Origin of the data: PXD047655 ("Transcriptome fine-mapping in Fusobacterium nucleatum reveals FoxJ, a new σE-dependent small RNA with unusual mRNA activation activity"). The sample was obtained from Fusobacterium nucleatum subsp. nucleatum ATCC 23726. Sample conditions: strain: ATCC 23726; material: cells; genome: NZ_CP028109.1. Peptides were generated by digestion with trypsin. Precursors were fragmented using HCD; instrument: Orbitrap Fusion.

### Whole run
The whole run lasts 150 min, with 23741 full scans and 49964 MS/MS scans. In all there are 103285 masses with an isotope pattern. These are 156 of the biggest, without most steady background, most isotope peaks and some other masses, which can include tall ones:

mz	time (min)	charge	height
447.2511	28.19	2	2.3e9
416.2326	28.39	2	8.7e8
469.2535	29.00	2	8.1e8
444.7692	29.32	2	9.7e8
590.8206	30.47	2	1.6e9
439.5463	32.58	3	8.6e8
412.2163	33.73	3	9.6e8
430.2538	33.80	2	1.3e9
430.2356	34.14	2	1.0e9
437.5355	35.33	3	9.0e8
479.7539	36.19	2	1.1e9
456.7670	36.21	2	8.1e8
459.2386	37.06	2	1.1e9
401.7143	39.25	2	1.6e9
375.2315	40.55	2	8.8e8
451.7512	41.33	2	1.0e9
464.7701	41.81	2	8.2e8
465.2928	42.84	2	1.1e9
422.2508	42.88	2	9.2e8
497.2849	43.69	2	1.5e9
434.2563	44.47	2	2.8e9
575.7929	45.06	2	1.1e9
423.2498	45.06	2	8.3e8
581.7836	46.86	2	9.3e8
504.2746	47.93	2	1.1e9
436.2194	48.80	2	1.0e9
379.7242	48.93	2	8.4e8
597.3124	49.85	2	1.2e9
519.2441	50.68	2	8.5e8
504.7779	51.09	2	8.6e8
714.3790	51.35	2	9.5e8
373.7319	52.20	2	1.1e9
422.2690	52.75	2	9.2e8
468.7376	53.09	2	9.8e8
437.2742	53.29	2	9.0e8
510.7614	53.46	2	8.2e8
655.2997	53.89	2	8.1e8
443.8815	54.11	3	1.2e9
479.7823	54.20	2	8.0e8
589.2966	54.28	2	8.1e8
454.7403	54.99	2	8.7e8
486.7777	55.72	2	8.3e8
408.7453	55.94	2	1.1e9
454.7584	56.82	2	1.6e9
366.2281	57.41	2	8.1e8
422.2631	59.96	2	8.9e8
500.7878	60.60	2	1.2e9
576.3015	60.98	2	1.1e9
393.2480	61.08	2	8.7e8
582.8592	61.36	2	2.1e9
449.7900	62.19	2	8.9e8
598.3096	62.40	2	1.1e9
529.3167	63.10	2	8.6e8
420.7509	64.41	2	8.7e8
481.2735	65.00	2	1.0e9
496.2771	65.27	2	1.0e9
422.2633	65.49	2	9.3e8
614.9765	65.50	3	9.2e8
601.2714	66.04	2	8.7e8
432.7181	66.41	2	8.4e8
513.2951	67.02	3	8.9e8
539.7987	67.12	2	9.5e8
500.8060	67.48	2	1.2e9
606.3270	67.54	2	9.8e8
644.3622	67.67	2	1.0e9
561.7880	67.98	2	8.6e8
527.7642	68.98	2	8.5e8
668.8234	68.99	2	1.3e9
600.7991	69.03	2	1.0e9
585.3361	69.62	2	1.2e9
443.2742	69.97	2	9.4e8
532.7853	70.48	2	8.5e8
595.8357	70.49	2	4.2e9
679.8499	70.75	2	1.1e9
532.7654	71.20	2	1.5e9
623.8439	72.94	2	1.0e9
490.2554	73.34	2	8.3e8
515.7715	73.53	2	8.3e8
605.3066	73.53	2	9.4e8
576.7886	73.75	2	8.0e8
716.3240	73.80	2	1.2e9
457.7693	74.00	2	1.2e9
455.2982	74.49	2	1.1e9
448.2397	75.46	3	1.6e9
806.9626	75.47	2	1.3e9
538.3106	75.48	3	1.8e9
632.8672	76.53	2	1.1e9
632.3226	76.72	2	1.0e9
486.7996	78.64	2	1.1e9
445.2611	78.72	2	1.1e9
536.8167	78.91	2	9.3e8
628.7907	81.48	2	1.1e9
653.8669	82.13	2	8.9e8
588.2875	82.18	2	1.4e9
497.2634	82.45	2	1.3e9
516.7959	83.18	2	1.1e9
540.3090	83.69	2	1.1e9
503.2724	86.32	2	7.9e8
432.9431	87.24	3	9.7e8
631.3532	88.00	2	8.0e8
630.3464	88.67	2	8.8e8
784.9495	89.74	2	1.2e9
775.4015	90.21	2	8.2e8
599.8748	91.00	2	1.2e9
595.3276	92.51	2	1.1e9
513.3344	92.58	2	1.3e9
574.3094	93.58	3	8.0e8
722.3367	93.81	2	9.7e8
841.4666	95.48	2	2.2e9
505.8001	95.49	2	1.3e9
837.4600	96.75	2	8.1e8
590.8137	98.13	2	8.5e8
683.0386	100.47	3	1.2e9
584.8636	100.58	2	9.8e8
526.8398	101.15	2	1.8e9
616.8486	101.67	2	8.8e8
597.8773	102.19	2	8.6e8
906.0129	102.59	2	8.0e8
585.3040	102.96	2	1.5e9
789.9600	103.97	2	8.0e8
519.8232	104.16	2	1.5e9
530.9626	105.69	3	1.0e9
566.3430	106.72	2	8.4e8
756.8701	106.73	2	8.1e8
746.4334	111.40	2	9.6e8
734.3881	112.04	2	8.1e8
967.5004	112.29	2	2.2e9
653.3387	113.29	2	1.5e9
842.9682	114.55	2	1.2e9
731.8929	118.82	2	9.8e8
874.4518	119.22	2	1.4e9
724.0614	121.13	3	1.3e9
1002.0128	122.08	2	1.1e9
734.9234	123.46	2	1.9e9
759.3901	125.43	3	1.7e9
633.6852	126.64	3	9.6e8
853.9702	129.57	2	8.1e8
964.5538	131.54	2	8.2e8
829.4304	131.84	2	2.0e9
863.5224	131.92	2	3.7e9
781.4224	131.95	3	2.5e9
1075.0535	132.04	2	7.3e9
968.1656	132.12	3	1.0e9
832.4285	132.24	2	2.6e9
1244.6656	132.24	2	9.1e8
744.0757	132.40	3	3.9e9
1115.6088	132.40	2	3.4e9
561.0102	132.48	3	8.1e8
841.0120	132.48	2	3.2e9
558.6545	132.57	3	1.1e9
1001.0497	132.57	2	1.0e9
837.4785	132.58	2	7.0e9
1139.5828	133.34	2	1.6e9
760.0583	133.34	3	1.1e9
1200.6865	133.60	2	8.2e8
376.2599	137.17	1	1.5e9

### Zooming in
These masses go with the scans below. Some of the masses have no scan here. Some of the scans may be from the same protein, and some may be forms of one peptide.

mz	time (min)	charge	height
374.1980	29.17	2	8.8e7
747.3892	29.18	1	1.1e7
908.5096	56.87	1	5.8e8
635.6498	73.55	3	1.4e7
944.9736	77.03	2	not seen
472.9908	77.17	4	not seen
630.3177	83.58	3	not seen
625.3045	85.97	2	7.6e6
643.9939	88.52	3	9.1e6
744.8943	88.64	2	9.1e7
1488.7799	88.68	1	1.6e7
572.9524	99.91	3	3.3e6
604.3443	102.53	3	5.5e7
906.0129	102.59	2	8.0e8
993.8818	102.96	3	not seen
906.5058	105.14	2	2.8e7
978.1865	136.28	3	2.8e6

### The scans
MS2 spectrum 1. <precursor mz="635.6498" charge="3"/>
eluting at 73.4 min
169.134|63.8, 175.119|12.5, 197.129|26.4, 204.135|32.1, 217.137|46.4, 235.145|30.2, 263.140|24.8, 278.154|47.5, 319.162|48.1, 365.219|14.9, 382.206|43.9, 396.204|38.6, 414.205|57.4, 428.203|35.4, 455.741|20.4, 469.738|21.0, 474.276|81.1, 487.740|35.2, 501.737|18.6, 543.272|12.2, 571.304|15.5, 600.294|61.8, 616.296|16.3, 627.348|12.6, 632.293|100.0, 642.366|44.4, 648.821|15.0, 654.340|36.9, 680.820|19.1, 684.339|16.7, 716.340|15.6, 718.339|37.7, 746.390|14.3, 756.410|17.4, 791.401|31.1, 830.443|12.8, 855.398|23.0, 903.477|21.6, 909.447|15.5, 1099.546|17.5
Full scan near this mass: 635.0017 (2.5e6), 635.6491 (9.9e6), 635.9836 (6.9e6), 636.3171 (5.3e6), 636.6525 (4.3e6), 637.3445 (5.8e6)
Possible sequences:
1. RPM[+15.9949]IGM[+15.9949]HFFNPAPVMK | 0.99
Source protein: 3-hydroxyacyl-CoA dehydrogenase, NAD binding domain protein (hbd, D5RAC0)
What each peak is:
y2 278.154
PAPV internal 365.219
b7^2 428.203
y4 474.276
b8^2 501.737
b5 571.304
b10^2 632.293
y6 642.366
b6-CH4SO 654.340
b11^2 680.820
b12^2 716.340
b6 718.339
y7 756.410
b7-CH4SO 791.401
b7 855.398
y8 903.477

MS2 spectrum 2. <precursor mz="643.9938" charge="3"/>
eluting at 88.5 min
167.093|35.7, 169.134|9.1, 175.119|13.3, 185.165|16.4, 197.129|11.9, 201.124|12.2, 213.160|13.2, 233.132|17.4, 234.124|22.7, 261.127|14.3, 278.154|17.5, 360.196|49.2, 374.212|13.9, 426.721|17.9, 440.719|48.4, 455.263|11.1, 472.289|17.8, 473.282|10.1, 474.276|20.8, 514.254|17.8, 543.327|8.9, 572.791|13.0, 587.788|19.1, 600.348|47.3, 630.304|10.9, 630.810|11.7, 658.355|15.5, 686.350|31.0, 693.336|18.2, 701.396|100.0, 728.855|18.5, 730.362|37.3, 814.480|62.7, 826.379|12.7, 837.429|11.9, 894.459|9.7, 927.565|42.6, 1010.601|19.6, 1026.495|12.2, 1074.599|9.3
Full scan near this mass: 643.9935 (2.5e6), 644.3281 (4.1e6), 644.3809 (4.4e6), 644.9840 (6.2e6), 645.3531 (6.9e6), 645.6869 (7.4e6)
Possible sequences:
1. RPMIGMH[+57.0215]FFNPAPVMK | 0.40
Source protein: 3-hydroxyacyl-CoA dehydrogenase, NAD binding domain protein (hbd, D5RAC0), if the peptide is right
What each peak is:
y2-NH3 261.127
y2 278.154
y3-NH3 360.196
b7^2 440.719
y4 474.276
b8^2 514.254
b9^2 587.788
a6 658.355
b6 686.350
b11^2 693.336
b12^2 728.855

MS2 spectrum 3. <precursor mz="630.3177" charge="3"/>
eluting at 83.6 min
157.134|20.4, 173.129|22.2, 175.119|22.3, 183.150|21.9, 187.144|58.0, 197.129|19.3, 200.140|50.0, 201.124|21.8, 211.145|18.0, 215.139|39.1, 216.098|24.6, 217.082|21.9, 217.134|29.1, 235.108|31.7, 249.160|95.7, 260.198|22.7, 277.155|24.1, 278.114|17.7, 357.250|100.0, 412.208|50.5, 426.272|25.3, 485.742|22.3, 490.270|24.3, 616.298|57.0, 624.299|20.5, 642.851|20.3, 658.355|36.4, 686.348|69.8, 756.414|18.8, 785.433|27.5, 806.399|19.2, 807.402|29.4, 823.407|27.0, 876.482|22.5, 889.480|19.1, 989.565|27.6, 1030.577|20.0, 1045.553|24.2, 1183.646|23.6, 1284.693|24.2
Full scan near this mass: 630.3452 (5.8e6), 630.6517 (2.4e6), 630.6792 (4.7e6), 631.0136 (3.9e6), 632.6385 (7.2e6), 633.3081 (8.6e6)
Possible sequences:
1. RPMIGMHFFNPAPVM[+15.9949]K | 0.90
Source protein: 3-hydroxyacyl-CoA dehydrogenase, NAD binding domain protein (hbd, D5RAC0)
What each peak is:
b7^2 412.208
y4-CH4SO 426.272
b8^2 485.742
y4 490.270
b10^2 616.298
y6 658.355
b6 686.348
b7 823.407

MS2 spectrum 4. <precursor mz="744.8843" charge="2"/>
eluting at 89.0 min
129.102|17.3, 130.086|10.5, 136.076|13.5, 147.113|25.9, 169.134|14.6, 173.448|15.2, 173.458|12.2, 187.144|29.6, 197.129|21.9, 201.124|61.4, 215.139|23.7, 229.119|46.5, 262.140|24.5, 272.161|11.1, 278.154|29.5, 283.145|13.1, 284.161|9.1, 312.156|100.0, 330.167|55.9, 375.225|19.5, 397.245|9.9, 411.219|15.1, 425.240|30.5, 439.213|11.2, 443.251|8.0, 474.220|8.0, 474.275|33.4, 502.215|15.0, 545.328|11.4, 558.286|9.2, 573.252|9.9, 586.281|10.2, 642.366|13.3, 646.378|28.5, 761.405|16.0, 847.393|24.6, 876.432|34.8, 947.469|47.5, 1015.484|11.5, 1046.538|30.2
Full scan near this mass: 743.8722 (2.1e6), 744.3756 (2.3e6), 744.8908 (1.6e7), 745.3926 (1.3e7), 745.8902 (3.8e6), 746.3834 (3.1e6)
Relative to scan 1, the neutral mass is about 416.17 Da lighter. Recurring here: scan 1's y2, y4 and y6. Shifted by that mass: scan 1's b7 to 439.213 (b4 here).
Possible sequences:
1. IGMHFFNPAPVMK | 0.90
Source protein: 3-hydroxyacyl-CoA dehydrogenase, NAD binding domain protein (hbd, D5RAC0)
What each peak is:
y1-H2O 129.102
y1-NH3 130.086
y1 147.113
y2 278.154
a4 411.219
b4 439.213
y4 474.275
a5 558.286
b5 586.281
y6 642.366
b7 847.393
b9 1015.484

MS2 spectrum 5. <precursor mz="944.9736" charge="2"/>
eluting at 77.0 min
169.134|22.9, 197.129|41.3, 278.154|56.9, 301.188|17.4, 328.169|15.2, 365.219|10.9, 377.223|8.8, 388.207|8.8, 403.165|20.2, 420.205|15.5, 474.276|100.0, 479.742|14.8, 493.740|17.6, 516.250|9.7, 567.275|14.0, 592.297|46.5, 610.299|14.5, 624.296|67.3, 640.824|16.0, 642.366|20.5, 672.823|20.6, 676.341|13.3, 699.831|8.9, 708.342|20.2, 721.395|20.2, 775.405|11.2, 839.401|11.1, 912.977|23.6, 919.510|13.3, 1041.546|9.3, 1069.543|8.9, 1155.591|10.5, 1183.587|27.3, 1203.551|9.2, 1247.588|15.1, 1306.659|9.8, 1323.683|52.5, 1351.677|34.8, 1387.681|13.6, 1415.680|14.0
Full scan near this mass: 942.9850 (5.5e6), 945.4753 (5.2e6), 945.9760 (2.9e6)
Against scan 1, the neutral mass is about 15.99 Da lighter. Shared peaks include that scan's y2, y4 and y6. Moved by the same mass, divided by the ion's charge: scan 1's b7 to 839.401, b8^2 to 493.740, b10^2 to 624.296, b11^2 to 672.823, b12^2 to 708.342.
Possible sequences:
1. RPMIGM[+15.9949]HFFNPAPVMK | 0.65
2. RPM[+15.9949]IGMHFFNPAPVMK | 0.30
The site of the modification is ambiguous.
Source protein: 3-hydroxyacyl-CoA dehydrogenase, NAD binding domain protein (hbd, D5RAC0)
What each peak is (best match):
PV-CO internal 169.134
PV internal 197.129
y2 278.154
PVM internal 328.169
PAPV internal 365.219
y3 377.223
y4 474.276
b8^2 493.740
b9^2 567.275
b10^2 624.296
y6 642.366
b11^2 672.823
b12-NH3^2 699.831
b12^2 708.342
b7-CH4SO 775.405
b7 839.401
parent-CH4SO^2 912.977
b9-CH4SO 1069.543
b10-CH4SO 1183.587
b10 1247.588
b12-CH4SO 1351.677
a12 1387.681
b12 1415.680

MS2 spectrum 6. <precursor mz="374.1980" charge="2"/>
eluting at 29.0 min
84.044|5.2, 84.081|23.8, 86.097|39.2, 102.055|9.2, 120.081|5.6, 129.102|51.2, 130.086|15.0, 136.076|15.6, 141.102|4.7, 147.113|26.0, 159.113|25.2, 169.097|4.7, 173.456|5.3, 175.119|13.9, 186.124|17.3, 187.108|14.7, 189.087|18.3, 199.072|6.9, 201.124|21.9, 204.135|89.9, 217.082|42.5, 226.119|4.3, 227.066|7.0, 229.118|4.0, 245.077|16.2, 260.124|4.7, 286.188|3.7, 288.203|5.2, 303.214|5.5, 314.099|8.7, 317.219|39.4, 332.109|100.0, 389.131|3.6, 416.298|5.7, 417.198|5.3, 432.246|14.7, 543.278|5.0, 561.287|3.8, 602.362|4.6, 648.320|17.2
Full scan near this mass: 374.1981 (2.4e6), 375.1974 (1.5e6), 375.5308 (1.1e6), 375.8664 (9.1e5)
Possible sequences:
1. VSEDIGK | 0.99
Source protein: 3-hydroxyacyl-CoA dehydrogenase, NAD binding domain protein (hbd, D5RAC0)
What each peak is:
immonium E-H2O 84.044
immonium K-NH3 84.081
immonium L/I 86.097
immonium E 102.055
y1-H2O 129.102
y1-NH3 130.086
y1 147.113
a2 159.113
b2-H2O 169.097
y2-H2O 186.124
b2 187.108
SE-CO internal 189.087
SE-H2O internal 199.072
DI-CO internal 201.124
y2 204.135
SE internal 217.082
ED-H2O internal 227.066
DI internal 229.118
ED internal 245.077
SED-H2O internal 314.099
y3 317.219
SED internal 332.109
y4 432.246
y5-H2O 543.278
y5 561.287
y6 648.320

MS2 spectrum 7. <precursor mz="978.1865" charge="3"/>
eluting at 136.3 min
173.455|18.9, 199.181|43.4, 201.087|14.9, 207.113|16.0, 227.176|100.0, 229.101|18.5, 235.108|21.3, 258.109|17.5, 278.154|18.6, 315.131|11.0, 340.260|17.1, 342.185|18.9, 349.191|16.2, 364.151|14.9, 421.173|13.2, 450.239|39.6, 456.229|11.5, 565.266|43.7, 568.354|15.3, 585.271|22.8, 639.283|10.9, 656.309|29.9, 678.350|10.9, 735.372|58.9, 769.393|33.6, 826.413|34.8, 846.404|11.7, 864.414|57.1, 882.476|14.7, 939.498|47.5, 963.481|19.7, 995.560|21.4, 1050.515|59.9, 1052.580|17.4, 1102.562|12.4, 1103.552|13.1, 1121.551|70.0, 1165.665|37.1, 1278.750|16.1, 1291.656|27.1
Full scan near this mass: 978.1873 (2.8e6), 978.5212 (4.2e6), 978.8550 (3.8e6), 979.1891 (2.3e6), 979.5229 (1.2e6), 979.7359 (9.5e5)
Possible sequences:
1. ILIPMINEAIGIYAEGIASVEGIDTAMK | 0.99
Source protein: 3-hydroxyacyl-CoA dehydrogenase, NAD binding domain protein (hbd, D5RAC0)
What each peak is:
a2 199.181
EA internal 201.087
YA-CO internal 207.113
b2 227.176
PM internal 229.101
YA internal 235.108
AEG internal 258.109
y2 278.154
NEA internal 315.131
b3 340.260
IPM internal 342.185
y3 349.191
YAE internal 364.151
YAEG internal 421.173
y4 450.239
PMIN internal 456.229
y5 565.266
b5 568.354
PMINE internal 585.271
PMINEA internal 656.309
y6 678.350
y7 735.372
y8-H2O 846.404
y8 864.414
y9 963.481
b9 995.560
y10 1050.515
y11 1121.551
b11 1165.665
b12 1278.750
y13 1291.656

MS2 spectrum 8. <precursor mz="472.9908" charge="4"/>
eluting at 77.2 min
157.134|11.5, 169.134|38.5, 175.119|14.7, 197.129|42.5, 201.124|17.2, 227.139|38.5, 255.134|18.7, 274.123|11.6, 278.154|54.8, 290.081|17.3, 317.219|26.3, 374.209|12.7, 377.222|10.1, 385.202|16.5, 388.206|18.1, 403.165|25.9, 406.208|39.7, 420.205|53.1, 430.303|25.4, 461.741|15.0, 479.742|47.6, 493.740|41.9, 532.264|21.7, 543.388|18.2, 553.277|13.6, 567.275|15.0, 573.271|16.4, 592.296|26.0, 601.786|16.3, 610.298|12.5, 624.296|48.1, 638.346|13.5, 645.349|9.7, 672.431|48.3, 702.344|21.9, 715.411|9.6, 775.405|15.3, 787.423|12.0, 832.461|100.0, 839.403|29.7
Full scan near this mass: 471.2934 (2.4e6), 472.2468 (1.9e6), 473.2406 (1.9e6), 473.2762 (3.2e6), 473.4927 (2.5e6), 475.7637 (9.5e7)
Relative to scan 1, this peptide measures about 15.99 Da lighter. Recurring here: that scan's y2. Moved by the same mass, divided by the ion's charge: scan 1's b6 to 702.344, b7 to 839.403, b7^2 to 420.205, b8^2 to 493.740, b10^2 to 624.296.
Possible sequences:
1. RPMIGM[+15.9949]HFFNPAPVMK | 0.90
2. RPM[+15.9949]IGMHFFNPAPVMK | 0.10
The site of the modification is ambiguous.
Source protein: 3-hydroxyacyl-CoA dehydrogenase, NAD binding domain protein (hbd, D5RAC0)
What each peak is (best match):
y2 278.154
y3 377.222
b3 385.202
b7^2 420.205
b8^2 493.740
b9^2 567.275
b10^2 624.296
b6-CH4SO 638.346
b6 702.344
b7-CH4SO 775.405
b7 839.403

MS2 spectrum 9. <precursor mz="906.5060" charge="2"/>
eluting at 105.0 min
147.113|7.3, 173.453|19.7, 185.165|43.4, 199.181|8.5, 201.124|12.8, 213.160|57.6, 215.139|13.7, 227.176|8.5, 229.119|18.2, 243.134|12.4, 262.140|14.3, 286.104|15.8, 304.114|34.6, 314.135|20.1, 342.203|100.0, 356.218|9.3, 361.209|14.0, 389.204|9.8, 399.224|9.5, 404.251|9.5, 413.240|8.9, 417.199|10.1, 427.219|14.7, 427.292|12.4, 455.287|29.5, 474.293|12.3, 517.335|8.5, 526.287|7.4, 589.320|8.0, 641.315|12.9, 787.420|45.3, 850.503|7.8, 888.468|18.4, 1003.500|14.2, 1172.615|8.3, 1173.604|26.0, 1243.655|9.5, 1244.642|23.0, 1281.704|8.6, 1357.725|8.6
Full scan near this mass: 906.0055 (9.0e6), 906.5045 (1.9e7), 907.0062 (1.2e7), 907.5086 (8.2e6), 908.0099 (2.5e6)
Possible sequences:
1. LVEIIAGLN[+0.9840]TPTDIVDK | 0.99
Source protein: 3-hydroxyacyl-CoA dehydrogenase, NAD binding domain protein (hbd, D5RAC0)
What each peak is:
y1 147.113
a2 185.165
II-CO internal 199.181
VE-CO internal 201.124
b2 213.160
EI-CO internal 215.139
II internal 227.176
VE internal 229.119
EI internal 243.134
y2 262.140
N[+0.9840]TP internal 314.135
b3 342.203
EII internal 356.218
y3 361.209
LN[+0.9840]TP internal 427.219
a4 427.292
b4 455.287
y4 474.293
PTDIV internal 526.287
y5 589.320
PTDIVD internal 641.315
y7 787.420
y8 888.468
y9 1003.500
y11 1173.604
y12 1244.642
y13 1357.725

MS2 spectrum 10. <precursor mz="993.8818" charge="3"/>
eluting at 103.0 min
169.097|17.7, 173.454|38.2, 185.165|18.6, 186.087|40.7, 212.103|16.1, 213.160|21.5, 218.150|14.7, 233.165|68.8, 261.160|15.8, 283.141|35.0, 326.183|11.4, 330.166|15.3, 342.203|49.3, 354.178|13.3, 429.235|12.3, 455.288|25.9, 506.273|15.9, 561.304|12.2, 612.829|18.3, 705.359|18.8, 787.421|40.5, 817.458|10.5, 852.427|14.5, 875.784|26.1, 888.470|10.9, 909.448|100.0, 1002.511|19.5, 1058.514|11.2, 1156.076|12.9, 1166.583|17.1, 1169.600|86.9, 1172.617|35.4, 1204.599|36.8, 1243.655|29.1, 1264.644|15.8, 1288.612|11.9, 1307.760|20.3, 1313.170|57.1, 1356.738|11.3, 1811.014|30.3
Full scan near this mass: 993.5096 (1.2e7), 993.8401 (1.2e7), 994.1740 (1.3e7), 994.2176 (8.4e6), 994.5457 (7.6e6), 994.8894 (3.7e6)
Possible sequences:
1. HFFNPAPVMKLVEIIAGLNTPTDIVDK | 0.90
Source protein: 3-hydroxyacyl-CoA dehydrogenase, NAD binding domain protein (hbd, D5RAC0)
What each peak is:
NPA internal 283.141
TDI internal 330.166
LVE internal 342.203
TDIV internal 429.235
LVEI internal 455.288
y7 787.421
y8 888.470
y9 1002.511
b10 1169.600
y11 1172.617
y12 1243.655
y13 1356.738
y17 1811.014

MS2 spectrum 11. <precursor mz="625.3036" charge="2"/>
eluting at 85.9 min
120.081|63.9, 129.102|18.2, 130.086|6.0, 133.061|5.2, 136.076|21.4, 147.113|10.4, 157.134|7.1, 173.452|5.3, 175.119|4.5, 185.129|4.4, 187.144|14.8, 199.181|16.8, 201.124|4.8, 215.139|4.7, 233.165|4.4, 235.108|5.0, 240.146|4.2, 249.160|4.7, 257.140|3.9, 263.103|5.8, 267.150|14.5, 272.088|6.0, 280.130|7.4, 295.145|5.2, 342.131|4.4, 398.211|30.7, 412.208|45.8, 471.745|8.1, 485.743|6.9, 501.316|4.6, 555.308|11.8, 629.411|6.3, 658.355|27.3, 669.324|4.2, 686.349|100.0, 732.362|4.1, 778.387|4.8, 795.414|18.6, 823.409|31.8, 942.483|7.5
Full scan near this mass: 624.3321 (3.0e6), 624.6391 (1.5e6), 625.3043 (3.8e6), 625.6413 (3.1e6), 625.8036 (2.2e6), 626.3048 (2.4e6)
Against scan 3, the neutral mass is about 639.34 Da lighter. The peaks in common include that scan's b6, b7, b7^2 and b8^2.
Possible sequences:
1. RPMIGMHFFN | 0.99
Source protein: 3-hydroxyacyl-CoA dehydrogenase, NAD binding domain protein (hbd, D5RAC0)
What each peak is:
immonium F 120.081
y1 133.061
y2-NH3 263.103
FF-CO internal 267.150
y2 280.130
FF internal 295.145
b7^2 412.208
b8^2 485.743
b5 555.308
a6 658.355
b6-NH3 669.324
b6 686.349
a7 795.414
b7 823.409

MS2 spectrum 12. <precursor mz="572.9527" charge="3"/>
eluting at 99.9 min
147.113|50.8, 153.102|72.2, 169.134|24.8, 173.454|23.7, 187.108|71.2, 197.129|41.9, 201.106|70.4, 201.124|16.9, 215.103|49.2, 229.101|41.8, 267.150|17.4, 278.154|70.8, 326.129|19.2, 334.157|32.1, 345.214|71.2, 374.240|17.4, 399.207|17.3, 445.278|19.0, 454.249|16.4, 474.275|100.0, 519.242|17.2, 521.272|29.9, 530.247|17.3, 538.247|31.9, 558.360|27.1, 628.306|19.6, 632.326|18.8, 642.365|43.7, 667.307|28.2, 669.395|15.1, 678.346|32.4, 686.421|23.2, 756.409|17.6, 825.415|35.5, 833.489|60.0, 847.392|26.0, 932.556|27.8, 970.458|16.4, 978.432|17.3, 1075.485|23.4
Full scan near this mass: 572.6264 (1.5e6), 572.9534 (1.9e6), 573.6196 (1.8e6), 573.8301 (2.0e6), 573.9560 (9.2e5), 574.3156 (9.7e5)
Compared with scan 4, the neutral mass is about 228.08 Da heavier. The peaks in common include scan 4's y1, y2, y4 and y6. Shifted by that mass: that scan's b4 to 667.307 (b6 here), b7 to 1075.485 (b9 here).
Possible sequences:
1. PMIGMHFFNPAPVMK | 0.99
Source protein: 3-hydroxyacyl-CoA dehydrogenase, NAD binding domain protein (hbd, D5RAC0)
What each peak is:
y1 147.113
a2 201.106
b2 229.101
y2 278.154
GMH internal 326.129
b6^2 334.157
b4 399.207
y4 474.275
b5 530.247
b9^2 538.247
y6 642.365
b6 667.307
y7 756.409
b9 1075.485

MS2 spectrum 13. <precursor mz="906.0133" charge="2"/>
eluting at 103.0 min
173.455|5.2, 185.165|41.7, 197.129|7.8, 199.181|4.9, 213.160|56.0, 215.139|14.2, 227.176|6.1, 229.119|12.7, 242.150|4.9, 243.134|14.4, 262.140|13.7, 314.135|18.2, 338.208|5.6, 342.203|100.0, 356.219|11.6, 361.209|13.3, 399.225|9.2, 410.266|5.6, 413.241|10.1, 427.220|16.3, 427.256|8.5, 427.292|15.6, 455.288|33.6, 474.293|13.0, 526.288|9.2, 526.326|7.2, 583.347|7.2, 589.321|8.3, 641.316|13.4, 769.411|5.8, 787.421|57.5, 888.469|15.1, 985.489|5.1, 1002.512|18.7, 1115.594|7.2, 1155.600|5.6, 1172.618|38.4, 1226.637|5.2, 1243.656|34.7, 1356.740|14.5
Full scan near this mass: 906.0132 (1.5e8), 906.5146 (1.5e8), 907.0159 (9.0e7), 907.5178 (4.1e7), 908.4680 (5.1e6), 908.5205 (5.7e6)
Relative to scan 9, the neutral mass is about 0.99 Da lighter. Recurring here: that scan's b3, b4, y2, y3, y4, y5, y7 and y8. Shifted by that mass: that scan's y9 to 1002.512, y11 to 1172.618, y12 to 1243.656, y13 to 1356.740.
Possible sequences:
1. LVEIIAGLNTPTDIVDK | 0.98
Source protein: 3-hydroxyacyl-CoA dehydrogenase, NAD binding domain protein (hbd, D5RAC0)
What each peak is:
a2 185.165
II-CO internal 199.181
b2 213.160
EI-CO internal 215.139
II internal 227.176
VE internal 229.119
IAG internal 242.150
EI internal 243.134
y2 262.140
PTD internal 314.135
EII-H2O internal 338.208
b3 342.203
EII internal 356.219
y3 361.209
PTDI internal 427.220
EIIA internal 427.256
a4 427.292
b4 455.288
y4 474.293
PTDIV internal 526.288
y5 589.321
PTDIVD internal 641.316
y7-H2O 769.411
y7 787.421
y8 888.469
y9-NH3 985.489
y9 1002.512
y10 1115.594
y11-NH3 1155.600
y11 1172.618
y12-NH3 1226.637
y12 1243.656
y13 1356.740

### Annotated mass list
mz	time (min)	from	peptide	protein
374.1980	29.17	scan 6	VSEDIGK	hbd
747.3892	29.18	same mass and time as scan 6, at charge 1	VSEDIGK	hbd
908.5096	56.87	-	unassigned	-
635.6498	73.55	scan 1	RPM[+15.9949]IGM[+15.9949]HFFNPAPVMK	hbd
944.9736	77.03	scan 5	RPMIGM[+15.9949]HFFNPAPVMK (site uncertain)	hbd
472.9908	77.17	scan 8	RPMIGM[+15.9949]HFFNPAPVMK (site uncertain)	hbd
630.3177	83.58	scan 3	RPMIGMHFFNPAPVM[+15.9949]K	hbd
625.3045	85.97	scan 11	RPMIGMHFFN	hbd
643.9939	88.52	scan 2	RPMIGMH[+57.0215]FFNPAPVMK (only a guess)	hbd, if the peptide is right
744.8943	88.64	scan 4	IGMHFFNPAPVMK	hbd
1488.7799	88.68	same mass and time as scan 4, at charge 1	IGMHFFNPAPVMK	hbd
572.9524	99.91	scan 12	PMIGMHFFNPAPVMK	hbd
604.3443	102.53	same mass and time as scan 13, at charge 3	LVEIIAGLNTPTDIVDK	hbd
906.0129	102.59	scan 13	LVEIIAGLNTPTDIVDK	hbd
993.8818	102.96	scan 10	HFFNPAPVMKLVEIIAGLNTPTDIVDK	hbd
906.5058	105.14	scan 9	LVEIIAGLN[+0.9840]TPTDIVDK	hbd
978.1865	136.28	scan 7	ILIPMINEAIGIYAEGIASVEGIDTAMK	hbd

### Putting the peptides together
- Scans 1, 3, 4, 5, 6, 7, 8, 9, 10, 11, 12 and 13: 8 peptides of 3-hydroxyacyl-CoA dehydrogenase, NAD binding domain protein (hbd, D5RAC0). These scans cover residues 129-161, 165-171 and 187-214 of its 279 residues. Scan 2 may belong here too.